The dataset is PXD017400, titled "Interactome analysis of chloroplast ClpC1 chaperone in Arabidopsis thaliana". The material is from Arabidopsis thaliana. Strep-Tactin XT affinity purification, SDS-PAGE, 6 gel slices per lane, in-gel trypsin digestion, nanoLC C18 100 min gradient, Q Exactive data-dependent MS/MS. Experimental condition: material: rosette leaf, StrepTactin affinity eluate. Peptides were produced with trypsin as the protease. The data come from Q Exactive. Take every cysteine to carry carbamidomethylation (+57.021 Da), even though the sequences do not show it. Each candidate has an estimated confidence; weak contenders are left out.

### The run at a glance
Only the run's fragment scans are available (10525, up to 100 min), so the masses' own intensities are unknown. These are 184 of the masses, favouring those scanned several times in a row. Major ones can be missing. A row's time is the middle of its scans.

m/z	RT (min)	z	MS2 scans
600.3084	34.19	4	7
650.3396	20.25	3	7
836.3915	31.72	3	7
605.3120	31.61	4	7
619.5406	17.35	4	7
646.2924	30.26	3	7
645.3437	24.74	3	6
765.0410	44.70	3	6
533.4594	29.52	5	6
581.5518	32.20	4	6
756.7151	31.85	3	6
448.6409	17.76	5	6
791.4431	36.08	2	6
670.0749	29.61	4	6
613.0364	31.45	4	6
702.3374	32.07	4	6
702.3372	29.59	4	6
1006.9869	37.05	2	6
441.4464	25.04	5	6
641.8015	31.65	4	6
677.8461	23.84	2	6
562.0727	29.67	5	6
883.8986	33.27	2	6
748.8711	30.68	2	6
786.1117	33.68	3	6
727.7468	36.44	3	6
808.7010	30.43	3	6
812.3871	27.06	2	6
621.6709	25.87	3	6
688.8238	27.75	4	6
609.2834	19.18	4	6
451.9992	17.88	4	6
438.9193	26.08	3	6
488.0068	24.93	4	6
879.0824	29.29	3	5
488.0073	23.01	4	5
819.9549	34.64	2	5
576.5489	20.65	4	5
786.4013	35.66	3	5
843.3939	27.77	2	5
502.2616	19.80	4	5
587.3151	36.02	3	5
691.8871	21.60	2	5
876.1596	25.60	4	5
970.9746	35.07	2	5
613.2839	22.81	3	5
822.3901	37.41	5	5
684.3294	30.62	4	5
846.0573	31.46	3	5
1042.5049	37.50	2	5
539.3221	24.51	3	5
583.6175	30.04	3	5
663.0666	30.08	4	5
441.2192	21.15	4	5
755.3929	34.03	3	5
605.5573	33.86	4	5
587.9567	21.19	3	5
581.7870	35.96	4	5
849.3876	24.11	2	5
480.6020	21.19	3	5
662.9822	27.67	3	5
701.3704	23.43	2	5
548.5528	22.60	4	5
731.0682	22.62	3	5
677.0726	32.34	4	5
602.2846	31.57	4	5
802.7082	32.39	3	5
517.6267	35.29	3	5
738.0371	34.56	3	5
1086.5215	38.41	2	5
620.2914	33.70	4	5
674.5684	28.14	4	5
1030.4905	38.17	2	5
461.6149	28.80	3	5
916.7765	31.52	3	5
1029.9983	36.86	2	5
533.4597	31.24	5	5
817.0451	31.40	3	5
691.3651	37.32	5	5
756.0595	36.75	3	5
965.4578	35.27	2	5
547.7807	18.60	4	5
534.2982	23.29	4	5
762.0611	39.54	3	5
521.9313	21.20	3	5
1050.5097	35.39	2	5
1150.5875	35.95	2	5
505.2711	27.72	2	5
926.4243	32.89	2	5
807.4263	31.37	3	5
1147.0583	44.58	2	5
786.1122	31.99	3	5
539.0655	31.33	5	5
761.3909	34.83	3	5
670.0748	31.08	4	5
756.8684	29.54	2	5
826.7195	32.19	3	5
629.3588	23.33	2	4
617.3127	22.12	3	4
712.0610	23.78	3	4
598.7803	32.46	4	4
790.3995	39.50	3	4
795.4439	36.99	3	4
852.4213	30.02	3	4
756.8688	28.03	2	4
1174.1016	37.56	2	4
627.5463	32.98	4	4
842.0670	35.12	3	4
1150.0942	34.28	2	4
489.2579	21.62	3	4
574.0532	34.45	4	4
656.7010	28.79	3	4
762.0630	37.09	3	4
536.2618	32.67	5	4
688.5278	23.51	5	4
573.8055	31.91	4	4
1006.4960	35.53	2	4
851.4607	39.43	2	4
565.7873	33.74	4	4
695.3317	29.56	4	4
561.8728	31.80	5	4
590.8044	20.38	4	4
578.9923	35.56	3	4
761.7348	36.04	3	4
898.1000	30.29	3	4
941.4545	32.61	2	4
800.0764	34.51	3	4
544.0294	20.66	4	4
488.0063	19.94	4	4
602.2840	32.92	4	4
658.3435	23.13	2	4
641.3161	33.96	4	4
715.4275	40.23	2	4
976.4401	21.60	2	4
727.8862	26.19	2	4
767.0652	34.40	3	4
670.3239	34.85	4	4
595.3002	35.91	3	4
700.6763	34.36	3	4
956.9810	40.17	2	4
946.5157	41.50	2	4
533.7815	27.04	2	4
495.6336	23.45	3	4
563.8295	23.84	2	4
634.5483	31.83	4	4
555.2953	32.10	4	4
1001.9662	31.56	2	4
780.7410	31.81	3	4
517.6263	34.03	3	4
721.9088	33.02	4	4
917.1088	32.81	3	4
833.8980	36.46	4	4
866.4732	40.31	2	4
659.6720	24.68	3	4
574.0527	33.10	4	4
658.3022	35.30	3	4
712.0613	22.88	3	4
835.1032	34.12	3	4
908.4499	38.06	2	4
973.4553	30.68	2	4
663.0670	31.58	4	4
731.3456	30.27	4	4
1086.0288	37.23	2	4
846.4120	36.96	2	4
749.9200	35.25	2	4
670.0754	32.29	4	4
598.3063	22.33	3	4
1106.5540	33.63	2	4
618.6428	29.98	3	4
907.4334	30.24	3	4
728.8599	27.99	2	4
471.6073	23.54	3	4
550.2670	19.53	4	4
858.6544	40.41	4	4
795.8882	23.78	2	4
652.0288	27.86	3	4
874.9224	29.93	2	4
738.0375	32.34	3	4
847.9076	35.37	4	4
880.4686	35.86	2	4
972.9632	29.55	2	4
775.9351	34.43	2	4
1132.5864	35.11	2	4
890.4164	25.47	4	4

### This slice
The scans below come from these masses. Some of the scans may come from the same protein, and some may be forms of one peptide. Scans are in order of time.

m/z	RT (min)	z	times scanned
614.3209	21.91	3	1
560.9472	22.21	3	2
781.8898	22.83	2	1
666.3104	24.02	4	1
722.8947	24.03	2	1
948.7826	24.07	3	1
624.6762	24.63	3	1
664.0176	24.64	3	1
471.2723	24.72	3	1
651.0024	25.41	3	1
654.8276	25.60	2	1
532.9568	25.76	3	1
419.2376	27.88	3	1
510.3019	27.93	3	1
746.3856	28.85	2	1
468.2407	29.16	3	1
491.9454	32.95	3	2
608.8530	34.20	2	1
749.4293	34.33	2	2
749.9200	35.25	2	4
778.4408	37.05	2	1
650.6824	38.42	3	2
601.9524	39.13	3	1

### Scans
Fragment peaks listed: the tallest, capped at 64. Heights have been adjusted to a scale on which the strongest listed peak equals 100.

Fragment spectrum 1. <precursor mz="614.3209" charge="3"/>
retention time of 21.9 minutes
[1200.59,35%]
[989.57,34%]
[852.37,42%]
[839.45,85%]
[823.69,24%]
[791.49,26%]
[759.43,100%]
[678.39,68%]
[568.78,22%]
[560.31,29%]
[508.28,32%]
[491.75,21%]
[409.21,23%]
What each peak is: 508.28 y4; 678.39 y6; 791.49 y7; 989.57 y9; 759.43 y13^2; 839.45 y14^2; 852.37 b6
Candidates:
* YCEKRDPTLAVVAYR [90%]
From: Clathrin heavy chain 1 (CHC1, Q0WNJ6) (or a close relative)

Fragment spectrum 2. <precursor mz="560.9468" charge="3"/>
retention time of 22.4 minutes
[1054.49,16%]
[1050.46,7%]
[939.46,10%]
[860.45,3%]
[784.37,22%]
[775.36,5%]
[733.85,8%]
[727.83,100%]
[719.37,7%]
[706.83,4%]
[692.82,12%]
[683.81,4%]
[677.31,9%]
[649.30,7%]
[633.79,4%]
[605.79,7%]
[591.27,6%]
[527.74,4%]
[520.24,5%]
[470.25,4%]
What each peak is: 520.24 y4; 591.27 y5; 633.79 y10^2; 677.31 y11^2; 727.83 y12^2; 784.37 y13^2; 775.36 y13-H2O^2
Candidates:
* LLTSRFENEADETR [90%]
From: Chromatin structure-remodeling complex protein SYD (SYD, F4IHS2)

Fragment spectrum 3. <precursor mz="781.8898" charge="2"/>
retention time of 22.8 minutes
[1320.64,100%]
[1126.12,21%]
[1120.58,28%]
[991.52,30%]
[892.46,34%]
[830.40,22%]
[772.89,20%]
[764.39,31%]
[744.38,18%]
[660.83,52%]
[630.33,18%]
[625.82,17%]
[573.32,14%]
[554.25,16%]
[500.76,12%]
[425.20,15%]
What each peak is: 764.39 y6; 892.46 y7; 991.52 y8; 1120.58 y9; 1320.64 y11; 660.83 y11^2; 425.20 b4-H2O; 554.25 b5-H2O; 772.89 precursor-H2O^2
Candidates:
* EIAEEVQSESKWK [90%]
From: Coatomer subunit beta'-3 (At3g15980, Q8L828)

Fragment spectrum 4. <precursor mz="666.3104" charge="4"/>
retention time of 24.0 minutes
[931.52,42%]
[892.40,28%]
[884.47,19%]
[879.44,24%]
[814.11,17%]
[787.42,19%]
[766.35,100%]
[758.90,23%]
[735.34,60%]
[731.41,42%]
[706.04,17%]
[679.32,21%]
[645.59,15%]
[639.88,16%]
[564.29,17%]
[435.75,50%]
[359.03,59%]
What each peak is: 564.29 y4; 679.32 y5; 766.35 y6; 879.44 y7; 735.34 b14^2; 892.40 b17^2
Candidates:
* GLHSSSDRQEATAEADQLSDFQNR [60%]
* something else [40%]
From: Spatacsin carboxy-terminus protein (At4g39420, F4JW20), if the peptide is right

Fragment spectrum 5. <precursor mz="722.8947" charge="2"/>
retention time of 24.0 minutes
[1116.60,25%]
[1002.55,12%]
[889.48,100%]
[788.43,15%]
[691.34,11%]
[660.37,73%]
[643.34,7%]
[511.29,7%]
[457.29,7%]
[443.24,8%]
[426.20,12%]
What each peak is: 660.37 y6; 788.43 y7; 889.48 y8; 1002.55 y9; 1116.60 y10; 643.34 y6-NH3; 426.20 b5-NH3
Candidates:
* LGASNITQPSLSTR [90%]
From: Transcription regulator (NOT1, F4HVV6)

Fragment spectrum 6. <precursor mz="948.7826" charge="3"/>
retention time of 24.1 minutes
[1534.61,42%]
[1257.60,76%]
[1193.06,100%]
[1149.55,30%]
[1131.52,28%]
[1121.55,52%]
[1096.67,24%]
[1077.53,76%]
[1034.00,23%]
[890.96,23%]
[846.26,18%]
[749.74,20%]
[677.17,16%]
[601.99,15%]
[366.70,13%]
What each peak is: 890.96 y16^2; 1034.00 y20^2; 1077.53 y21^2; 1149.55 y23^2; 1193.06 y24^2; 1257.60 y25^2
Candidates:
* TTQESGSSGASASAFNDQQDRTSTLGLK [60%]
* something else [40%]
From: DExH-box ATP-dependent RNA helicase DExH1 (At2g35920, F4ILR7), if the peptide is right

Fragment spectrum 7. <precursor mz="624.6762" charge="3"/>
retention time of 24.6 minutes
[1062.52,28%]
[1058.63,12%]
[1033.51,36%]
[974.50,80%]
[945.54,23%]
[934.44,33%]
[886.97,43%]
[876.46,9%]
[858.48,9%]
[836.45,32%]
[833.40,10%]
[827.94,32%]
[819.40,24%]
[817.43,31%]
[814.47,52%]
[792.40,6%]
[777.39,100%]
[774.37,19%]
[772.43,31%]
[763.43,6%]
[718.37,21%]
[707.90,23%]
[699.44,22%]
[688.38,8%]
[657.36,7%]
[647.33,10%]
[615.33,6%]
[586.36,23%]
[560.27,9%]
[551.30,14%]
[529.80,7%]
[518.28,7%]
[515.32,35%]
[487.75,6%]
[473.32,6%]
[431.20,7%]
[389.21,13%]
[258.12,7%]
What each peak is: 473.32 y5; 817.43 y8; 945.54 y9; 1058.63 y10; 707.90 y13^2; 772.43 y14^2; 836.45 y15^2; 886.97 y16^2; 792.40 b14^2; 827.94 b15^2; 763.43 y14-H2O^2
Candidates:
* VTQENLELKTQDALAAK [99%]
From: Putative WEB family protein At1g65010, chloroplastic (At1g65010, F4I8B9)

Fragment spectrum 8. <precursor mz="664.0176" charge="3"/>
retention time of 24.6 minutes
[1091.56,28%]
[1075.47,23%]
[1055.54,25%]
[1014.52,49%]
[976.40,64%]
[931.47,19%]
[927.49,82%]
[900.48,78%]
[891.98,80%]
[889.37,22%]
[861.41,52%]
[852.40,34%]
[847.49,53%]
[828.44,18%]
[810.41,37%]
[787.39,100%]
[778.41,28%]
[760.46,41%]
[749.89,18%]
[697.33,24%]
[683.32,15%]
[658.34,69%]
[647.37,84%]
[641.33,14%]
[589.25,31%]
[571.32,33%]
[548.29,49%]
What each peak is: 647.37 y6; 760.46 y7; 847.49 y8; 931.47 y17^2; 571.32 b5; 658.34 b6; 787.39 b7; 900.48 b8; 1014.52 b9
Candidates:
* KAEELSELNESLVDKASK [99%]
From: Putative WEB family protein At1g65010, chloroplastic (At1g65010, F4I8B9)

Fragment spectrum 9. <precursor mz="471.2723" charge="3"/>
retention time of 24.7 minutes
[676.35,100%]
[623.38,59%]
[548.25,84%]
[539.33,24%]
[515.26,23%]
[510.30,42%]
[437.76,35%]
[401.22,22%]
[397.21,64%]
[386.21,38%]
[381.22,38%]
What each peak is: 397.21 y3; 510.30 y4; 623.38 y5; 548.25 b4; 676.35 b5; 386.21 b6-H2O^2
Candidates:
* REFDKILIYSK [99%]
From: Clathrin heavy chain 1 (CHC1, Q0WNJ6) (or a close relative)

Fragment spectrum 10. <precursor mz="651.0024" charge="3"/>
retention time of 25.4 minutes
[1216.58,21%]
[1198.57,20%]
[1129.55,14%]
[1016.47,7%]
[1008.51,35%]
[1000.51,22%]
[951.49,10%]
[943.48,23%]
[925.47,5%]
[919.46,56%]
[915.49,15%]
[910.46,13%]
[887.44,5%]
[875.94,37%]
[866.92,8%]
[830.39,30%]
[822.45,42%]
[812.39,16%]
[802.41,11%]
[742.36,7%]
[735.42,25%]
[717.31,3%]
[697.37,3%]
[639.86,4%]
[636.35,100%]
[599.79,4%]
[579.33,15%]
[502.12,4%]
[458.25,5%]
What each peak is: 636.35 y5; 735.42 y6; 822.45 y7; 951.49 y8; 1008.51 y9; 875.94 y16^2; 919.46 y17^2; 830.39 b8; 943.48 b9; 1000.51 b10; 1129.55 b11; 1216.58 b12; 910.46 y17-H2O^2; 812.39 b8-H2O; 925.47 b9-H2O; 1198.57 b12-H2O; 599.79 b12-H2O^2; 802.41 a8; 915.49 a9
Candidates:
* ISAERGESIGESVGYQIR [99%]
From: DExH-box ATP-dependent RNA helicase DExH1 (At2g35920, F4ILR7)

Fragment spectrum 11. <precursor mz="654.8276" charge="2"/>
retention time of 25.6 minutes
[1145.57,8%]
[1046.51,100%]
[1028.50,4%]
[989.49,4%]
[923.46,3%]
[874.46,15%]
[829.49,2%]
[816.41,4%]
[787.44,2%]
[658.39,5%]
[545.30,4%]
What each peak is: 545.30 y4; 658.39 y5; 787.44 y6; 874.46 y7; 989.49 y8; 1046.51 y9; 1145.57 y10; 1028.50 y9-H2O
Candidates:
* YVGDSELQLER [99%]
From: Tubulin beta-7 chain (TUBB7, P29515)

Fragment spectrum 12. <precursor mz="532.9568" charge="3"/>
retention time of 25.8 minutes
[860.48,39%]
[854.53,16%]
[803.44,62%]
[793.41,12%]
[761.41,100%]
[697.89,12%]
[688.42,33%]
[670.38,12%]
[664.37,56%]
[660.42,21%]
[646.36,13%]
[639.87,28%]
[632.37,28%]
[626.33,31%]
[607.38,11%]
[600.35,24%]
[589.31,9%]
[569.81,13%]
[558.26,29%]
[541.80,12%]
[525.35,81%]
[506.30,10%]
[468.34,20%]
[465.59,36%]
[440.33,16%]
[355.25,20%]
What each peak is: 506.30 y4; 664.37 y6; 793.41 y7; 355.25 b3; 468.34 b4; 525.35 b5; 688.42 b6; 803.44 b7; 646.36 y6-H2O; 440.33 a4; 660.42 a6
Candidates:
* RVVIGYDEGTIM(ox)VK via the M+1 peak [99%]
From: Coatomer subunit beta'-3 (At3g15980, Q8L828) (or a close relative)

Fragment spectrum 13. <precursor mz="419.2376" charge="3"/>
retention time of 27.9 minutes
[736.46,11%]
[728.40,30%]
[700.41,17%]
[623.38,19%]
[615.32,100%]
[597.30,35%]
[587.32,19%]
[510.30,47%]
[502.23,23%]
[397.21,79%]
Against scan 9, this peptide measures about 156.10 Da lighter. Recurring here: scan 9's y3, y4 and y5.
What each peak is: 397.21 y3; 510.30 y4; 623.38 y5; 736.46 y6; 502.23 b4-H2O; 615.32 b5-H2O; 728.40 b6-H2O
Candidates:
* EFDKILIYSK [90%]
From: Clathrin heavy chain 1 (CHC1, Q0WNJ6) (or a close relative)

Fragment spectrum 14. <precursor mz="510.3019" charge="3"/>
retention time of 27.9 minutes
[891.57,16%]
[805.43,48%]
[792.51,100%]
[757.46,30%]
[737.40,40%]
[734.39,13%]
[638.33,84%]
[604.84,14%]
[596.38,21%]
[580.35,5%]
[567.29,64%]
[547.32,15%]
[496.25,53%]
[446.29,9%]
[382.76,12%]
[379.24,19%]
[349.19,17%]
What each peak is: 349.19 y3; 496.25 y4; 567.29 y5; 638.33 y6; 737.40 y7; 596.38 b6; 792.51 b8; 891.57 b9; 446.29 b9^2
Candidates:
* IGIKPSPVVAAFSSR [90%]
From: Subtilisin-like protease SBT1.3 (SBT1.3, Q9FLI4)

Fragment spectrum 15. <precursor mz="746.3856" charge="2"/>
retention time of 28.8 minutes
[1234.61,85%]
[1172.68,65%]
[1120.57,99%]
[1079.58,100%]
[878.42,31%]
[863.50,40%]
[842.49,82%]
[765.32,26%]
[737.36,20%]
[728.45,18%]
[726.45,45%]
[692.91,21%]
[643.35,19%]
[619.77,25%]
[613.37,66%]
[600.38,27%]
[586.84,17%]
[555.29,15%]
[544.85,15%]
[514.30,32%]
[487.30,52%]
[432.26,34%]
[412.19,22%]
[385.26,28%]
What each peak is: 487.30 y4; 600.38 y5; 728.45 y6; 842.49 y7; 1120.57 y9; 1234.61 y10
Candidates:
* GSINDYNQIAQLR [98%]
From: Putative GTP diphosphokinase RSH1, chloroplastic (RSH1, P0DKG8)

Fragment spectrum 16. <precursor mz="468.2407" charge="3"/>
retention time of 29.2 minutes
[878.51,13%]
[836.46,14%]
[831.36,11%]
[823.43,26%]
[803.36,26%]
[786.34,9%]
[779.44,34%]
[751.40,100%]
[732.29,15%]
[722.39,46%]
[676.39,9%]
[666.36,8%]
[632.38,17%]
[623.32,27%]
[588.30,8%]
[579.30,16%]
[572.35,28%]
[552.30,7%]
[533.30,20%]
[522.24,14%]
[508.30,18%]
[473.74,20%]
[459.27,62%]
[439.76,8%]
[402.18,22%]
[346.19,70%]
What each peak is: 346.19 y3; 459.27 y4; 572.35 y5; 588.30 y11^2; 732.29 b7; 831.36 b8; 473.74 y9-H2O^2; 579.30 y11-H2O^2
Candidates:
* NLPNPDGVLINGR plus an aluminium ion in place of three protons (+23.958 Da), site not determined [40%]
* something else [60%]
From: At4g22010 (SKS4, O65449), if the peptide is right

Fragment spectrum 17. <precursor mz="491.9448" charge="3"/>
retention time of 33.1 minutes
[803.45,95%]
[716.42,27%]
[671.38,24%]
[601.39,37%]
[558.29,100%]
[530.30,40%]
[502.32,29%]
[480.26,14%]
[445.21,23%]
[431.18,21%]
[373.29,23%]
What each peak is: 373.29 y3; 502.32 y4; 601.39 y5; 716.42 y6; 803.45 y7; 445.21 b5; 558.29 b6; 671.38 b7; 530.30 a6; 431.18 int(SDVE)
Candidates:
* GSDKGILSDVELLK [99%]
From: Magnesium-chelatase subunit ChlH, chloroplastic (CHLH, Q9FNB0)

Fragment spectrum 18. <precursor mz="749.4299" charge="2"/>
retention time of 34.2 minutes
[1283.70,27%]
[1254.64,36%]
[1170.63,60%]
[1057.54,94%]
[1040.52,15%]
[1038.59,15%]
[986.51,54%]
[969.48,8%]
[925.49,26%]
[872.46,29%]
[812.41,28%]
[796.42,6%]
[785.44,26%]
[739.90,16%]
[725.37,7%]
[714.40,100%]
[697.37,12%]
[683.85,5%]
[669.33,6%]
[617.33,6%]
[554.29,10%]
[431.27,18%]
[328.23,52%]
What each peak is: 431.27 y4; 617.33 y5; 714.40 y6; 785.44 y7; 872.46 y8; 986.51 y9; 1057.54 y10; 1170.63 y11; 1283.70 y12; 697.37 y6-NH3; 969.48 y9-NH3; 1040.52 y10-NH3
Candidates:
* TIILANSAPWINGK [99%]
From: At4g22010 (SKS4, O65449)

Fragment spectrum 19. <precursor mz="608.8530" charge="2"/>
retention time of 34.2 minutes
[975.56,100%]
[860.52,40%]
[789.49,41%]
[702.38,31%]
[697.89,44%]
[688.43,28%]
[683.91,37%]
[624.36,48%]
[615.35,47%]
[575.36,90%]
What each peak is: 575.36 y5; 688.43 y6; 789.49 y7; 860.52 y8; 975.56 y9
Candidates:
* AAVDATIPFLAK [90%]
From: Exportin-4 (At3g04490, A0A1I9LPW2)

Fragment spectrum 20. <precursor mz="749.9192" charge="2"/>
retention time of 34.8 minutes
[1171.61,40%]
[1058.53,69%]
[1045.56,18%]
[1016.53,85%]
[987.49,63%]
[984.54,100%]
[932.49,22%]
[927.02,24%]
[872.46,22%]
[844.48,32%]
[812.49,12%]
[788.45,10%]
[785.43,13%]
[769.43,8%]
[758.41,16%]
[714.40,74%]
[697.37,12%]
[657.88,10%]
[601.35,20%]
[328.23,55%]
Relative to scan 18, this peptide measures about 0.98 Da heavier. Shared peaks include that scan's y8. Moved by the same mass: scan 18's y9 to 987.49, y10 to 1058.53, y11 to 1171.61.
What each peak is: 872.46 y8; 987.49 y9; 1058.53 y10; 1171.61 y11; 328.23 b3; 714.40 b7; 785.43 b8; 697.37 b7-NH3
Candidates:
* TIILAN(deam)SAPWINGK [90%]
From: At4g22010 (SKS4, O65449)

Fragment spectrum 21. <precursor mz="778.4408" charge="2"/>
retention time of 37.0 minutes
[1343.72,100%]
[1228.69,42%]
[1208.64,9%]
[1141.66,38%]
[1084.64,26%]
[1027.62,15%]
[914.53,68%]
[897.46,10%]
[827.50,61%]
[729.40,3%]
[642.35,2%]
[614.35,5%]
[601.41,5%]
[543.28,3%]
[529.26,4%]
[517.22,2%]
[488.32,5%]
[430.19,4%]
What each peak is: 488.32 y4; 601.41 y5; 827.50 y7; 914.53 y8; 1027.62 y9; 1084.64 y10; 1141.66 y11; 1228.69 y12; 1343.72 y13; 529.26 b6; 642.35 b7; 614.35 a7
Candidates:
* VLDSGGLSPELSILR [99%]
From: Protein transport protein SEC31 homolog B (SEC31B, Q8L611)

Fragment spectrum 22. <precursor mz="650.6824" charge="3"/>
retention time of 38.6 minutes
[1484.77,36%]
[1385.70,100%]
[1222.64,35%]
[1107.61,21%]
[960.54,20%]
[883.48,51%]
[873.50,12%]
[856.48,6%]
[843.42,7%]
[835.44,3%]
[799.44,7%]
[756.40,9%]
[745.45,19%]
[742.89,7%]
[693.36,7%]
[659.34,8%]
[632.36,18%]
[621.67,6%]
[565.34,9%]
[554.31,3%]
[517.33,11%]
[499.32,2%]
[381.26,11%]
What each peak is: 517.33 y4; 632.36 y5; 745.45 y6; 873.50 y7; 960.54 y8; 1107.61 y9; 554.31 y9^2; 1222.64 y10; 1385.70 y11; 693.36 y11^2; 1484.77 y12; 742.89 y12^2; 799.44 y13^2; 883.48 y15^2; 621.67 y16^3; 565.34 b6; 843.42 b8; 499.32 y4-H2O; 856.48 y7-NH3; 659.34 int(PALVYD)
Candidates:
* SPPALVYDFSQLDEKLK [99%]
From: Coatomer subunit alpha-1 (At1g62020, Q94A40)

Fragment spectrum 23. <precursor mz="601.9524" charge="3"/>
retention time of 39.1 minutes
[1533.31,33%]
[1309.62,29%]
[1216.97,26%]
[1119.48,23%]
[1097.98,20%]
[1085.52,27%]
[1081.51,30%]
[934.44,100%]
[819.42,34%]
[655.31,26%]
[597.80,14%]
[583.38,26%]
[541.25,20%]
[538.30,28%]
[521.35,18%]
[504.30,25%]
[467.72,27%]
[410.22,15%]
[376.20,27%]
What each peak is: 538.30 y4; 819.42 y7; 410.22 y7^2; 934.44 y8; 467.72 y8^2; 1081.51 y9; 541.25 y9^2; 597.80 y10^2; 1309.62 y11; 655.31 y11^2
Candidates:
* SM(ox)FLDLFN(deam)GSHSYLR [90%]
From: Coatomer subunit alpha-1 (At1g62020, Q94A40)

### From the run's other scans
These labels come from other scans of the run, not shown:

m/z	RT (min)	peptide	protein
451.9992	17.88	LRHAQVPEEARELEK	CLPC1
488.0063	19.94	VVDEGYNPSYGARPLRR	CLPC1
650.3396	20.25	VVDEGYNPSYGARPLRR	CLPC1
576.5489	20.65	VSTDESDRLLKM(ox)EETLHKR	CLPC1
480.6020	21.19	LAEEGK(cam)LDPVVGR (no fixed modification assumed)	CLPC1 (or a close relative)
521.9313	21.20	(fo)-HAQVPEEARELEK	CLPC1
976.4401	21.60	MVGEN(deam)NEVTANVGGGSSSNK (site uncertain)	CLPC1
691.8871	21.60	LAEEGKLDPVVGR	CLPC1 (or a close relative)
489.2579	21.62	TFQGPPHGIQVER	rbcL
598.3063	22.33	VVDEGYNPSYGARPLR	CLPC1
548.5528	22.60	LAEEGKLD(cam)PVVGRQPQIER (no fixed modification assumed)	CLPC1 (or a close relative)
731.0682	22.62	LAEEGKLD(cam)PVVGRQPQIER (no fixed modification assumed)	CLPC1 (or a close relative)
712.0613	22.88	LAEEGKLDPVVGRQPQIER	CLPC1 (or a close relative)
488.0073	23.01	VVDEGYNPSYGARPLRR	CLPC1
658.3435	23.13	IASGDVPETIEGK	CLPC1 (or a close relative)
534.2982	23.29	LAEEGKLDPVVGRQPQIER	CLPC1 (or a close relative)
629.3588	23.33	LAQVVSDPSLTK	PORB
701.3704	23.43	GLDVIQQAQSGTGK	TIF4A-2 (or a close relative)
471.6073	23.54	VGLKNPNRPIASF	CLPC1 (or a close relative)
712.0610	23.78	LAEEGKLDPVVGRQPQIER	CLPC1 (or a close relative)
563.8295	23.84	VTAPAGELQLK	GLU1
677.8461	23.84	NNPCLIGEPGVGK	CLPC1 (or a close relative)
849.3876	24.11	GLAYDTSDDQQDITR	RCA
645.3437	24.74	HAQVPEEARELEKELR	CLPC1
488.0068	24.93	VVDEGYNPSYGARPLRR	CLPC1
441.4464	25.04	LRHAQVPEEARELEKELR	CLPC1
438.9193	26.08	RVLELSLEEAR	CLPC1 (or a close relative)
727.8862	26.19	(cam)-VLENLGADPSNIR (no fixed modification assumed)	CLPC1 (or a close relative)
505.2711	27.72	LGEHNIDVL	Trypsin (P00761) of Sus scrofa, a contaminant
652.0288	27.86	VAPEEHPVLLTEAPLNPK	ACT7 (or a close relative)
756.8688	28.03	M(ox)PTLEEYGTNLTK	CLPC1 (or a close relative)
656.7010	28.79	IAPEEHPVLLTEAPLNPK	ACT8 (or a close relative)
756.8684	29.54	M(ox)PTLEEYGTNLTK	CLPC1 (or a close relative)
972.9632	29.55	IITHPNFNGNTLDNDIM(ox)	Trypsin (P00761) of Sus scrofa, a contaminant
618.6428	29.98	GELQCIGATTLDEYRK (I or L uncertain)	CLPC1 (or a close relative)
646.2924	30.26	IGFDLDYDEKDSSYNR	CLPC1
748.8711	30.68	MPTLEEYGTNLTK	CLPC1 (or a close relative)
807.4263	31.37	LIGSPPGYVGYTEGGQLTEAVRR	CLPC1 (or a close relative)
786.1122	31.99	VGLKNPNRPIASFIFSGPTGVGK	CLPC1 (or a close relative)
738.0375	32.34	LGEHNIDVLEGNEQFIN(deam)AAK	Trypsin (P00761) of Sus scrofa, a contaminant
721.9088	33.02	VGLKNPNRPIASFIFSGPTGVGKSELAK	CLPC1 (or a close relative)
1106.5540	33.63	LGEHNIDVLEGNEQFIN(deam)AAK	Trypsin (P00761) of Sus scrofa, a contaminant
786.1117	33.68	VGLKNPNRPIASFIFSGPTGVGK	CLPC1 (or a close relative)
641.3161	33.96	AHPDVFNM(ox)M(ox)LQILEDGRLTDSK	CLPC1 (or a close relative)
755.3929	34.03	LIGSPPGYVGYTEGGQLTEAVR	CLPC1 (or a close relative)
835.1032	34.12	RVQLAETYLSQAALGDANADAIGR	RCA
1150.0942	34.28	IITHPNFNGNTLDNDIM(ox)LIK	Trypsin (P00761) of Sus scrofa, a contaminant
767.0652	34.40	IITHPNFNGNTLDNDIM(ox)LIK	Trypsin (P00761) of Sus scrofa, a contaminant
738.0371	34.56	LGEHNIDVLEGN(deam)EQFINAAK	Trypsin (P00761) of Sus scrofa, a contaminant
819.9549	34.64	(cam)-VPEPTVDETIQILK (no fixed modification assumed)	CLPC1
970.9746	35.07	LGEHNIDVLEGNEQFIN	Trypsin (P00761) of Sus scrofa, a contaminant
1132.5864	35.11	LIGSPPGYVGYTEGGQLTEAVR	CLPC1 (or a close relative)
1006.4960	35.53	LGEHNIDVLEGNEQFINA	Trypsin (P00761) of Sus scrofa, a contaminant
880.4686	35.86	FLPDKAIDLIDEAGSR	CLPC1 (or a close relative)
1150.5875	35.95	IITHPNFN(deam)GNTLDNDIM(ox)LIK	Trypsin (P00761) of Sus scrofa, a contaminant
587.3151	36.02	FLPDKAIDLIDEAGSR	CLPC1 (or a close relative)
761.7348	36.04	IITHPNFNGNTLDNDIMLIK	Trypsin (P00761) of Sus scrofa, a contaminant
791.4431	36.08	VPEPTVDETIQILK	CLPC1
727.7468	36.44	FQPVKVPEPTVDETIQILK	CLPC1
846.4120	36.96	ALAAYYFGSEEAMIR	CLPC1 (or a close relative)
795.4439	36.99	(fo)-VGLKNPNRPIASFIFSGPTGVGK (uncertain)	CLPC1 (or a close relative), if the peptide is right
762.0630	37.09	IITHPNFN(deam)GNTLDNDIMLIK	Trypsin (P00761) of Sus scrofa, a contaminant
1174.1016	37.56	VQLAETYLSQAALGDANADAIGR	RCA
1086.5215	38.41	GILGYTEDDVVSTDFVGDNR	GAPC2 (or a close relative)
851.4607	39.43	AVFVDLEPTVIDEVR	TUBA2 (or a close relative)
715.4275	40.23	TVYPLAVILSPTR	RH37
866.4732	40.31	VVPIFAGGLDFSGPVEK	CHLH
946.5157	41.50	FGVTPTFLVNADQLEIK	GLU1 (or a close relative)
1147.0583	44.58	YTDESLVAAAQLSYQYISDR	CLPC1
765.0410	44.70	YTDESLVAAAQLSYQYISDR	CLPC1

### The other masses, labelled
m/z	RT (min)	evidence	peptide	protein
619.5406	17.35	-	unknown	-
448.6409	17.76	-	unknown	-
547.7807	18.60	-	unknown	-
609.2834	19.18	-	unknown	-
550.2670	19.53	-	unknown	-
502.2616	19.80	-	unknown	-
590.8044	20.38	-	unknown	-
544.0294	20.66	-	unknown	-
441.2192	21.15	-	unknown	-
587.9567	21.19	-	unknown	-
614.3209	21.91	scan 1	YCEKRDPTLAVVAYR	CHC1 (or a close relative)
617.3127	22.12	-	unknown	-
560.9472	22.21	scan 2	LLTSRFENEADETR	SYD
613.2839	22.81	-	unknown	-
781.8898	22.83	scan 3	EIAEEVQSESKWK	At3g15980
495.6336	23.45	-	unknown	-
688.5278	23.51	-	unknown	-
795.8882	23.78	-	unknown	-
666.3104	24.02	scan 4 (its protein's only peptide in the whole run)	GLHSSSDRQEATAEADQLSDFQNR (uncertain)	Spatacsin carboxy-terminus protein (F4JW20), if the peptide is right (rests on one peptide)
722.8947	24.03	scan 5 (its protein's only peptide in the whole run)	LGASNITQPSLSTR	NOT1 (rests on one peptide)
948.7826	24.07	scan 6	TTQESGSSGASASAFNDQQDRTSTLGLK (uncertain)	At2g35920, if the peptide is right
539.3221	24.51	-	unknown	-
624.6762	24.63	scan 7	VTQENLELKTQDALAAK	At1g65010
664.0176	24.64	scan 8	KAEELSELNESLVDKASK	At1g65010
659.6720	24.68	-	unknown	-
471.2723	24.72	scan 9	REFDKILIYSK	CHC1 (or a close relative)
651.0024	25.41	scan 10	ISAERGESIGESVGYQIR	At2g35920
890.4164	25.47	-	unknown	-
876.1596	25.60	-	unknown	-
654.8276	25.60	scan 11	YVGDSELQLER	TUBB7
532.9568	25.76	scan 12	RVVIGYDEGTIM(ox)VK via the M+1 peak	At3g15980 (or a close relative)
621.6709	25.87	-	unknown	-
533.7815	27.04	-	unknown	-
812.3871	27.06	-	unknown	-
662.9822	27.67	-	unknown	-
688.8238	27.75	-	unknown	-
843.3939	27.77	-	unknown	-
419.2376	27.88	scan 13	EFDKILIYSK	CHC1 (or a close relative)
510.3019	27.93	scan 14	IGIKPSPVVAAFSSR	SBT1.3
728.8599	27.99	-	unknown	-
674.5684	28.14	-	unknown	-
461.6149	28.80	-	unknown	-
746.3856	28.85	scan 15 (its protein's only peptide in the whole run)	GSINDYNQIAQLR	RSH1 (rests on one peptide)
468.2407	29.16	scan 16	NLPNPDGVLINGR with an aluminium ion in place of three protons (+23.958 Da) (unlocalised) (only a guess)	SKS4, if the peptide is right
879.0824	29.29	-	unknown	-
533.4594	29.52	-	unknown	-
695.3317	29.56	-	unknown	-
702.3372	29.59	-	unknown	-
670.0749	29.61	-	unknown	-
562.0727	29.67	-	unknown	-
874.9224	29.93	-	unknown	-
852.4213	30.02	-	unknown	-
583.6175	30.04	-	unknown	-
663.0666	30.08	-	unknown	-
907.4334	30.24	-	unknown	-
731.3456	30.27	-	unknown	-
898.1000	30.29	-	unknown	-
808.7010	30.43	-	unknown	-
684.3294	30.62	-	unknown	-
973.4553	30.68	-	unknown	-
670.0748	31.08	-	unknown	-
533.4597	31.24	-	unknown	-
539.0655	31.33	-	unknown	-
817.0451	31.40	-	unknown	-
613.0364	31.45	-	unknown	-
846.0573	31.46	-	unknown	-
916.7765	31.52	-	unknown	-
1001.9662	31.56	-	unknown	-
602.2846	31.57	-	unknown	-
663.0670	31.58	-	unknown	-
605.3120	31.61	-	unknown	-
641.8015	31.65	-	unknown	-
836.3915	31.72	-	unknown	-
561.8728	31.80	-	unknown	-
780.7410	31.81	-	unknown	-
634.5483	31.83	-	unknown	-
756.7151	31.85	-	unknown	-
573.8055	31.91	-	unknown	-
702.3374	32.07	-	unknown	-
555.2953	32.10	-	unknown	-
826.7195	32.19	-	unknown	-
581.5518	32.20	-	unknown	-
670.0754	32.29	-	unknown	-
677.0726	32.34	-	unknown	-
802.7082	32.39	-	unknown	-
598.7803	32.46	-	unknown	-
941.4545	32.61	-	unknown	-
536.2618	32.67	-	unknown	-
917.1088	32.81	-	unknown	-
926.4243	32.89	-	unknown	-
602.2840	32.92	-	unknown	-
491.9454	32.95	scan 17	GSDKGILSDVELLK	CHLH
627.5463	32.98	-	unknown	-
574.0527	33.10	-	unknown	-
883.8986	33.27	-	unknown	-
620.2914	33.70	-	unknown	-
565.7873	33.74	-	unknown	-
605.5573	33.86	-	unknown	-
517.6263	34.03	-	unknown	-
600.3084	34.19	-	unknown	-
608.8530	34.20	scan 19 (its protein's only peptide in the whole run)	AAVDATIPFLAK	Exportin-4 (A0A1I9LPW2) (rests on one peptide)
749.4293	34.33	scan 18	TIILANSAPWINGK	SKS4
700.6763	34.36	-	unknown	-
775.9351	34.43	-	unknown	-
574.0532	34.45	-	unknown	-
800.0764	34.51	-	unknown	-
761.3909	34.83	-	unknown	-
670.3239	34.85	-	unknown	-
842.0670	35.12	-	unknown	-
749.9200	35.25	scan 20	TIILAN(deam)SAPWINGK	SKS4
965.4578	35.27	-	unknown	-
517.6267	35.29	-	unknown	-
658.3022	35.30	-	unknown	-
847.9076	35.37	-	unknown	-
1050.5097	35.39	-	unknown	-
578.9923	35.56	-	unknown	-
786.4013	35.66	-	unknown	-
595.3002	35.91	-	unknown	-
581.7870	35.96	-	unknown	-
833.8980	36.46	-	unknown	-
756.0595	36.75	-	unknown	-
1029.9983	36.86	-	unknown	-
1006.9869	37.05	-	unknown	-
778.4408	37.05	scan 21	VLDSGGLSPELSILR	SEC31B
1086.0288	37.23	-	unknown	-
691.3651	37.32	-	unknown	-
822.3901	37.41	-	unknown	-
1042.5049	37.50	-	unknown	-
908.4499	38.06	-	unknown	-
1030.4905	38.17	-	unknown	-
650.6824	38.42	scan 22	SPPALVYDFSQLDEKLK	At1g62020
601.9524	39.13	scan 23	SM(ox)FLDLFN(deam)GSHSYLR	At1g62020
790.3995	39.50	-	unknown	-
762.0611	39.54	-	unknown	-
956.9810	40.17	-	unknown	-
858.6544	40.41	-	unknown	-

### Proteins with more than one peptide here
- Scans 1, 9 and 13: 3 peptides of Clathrin heavy chain 1 (CHC1, Q0WNJ6). These scans cover residues 509-519 and 922-936 of its 1705 residues. Each could also come from a close relative.
- Scans 3 and 12: 2 peptides of Coatomer subunit beta'-3 (At3g15980, Q8L828). These scans cover residues 285-298 and 660-672 of its 909 residues. 1 of the peptides could also come from a close relative.
- Scans 7 and 8: 2 peptides of Putative WEB family protein At1g65010, chloroplastic (At1g65010, F4I8B9). These scans cover residues 873-890 and 1122-1138 of its 1345 residues.
- Scans 22 and 23: 2 peptides of Coatomer subunit alpha-1 (At1g62020, Q94A40). These scans cover residues 951-965 and 991-1007 of its 1216 residues.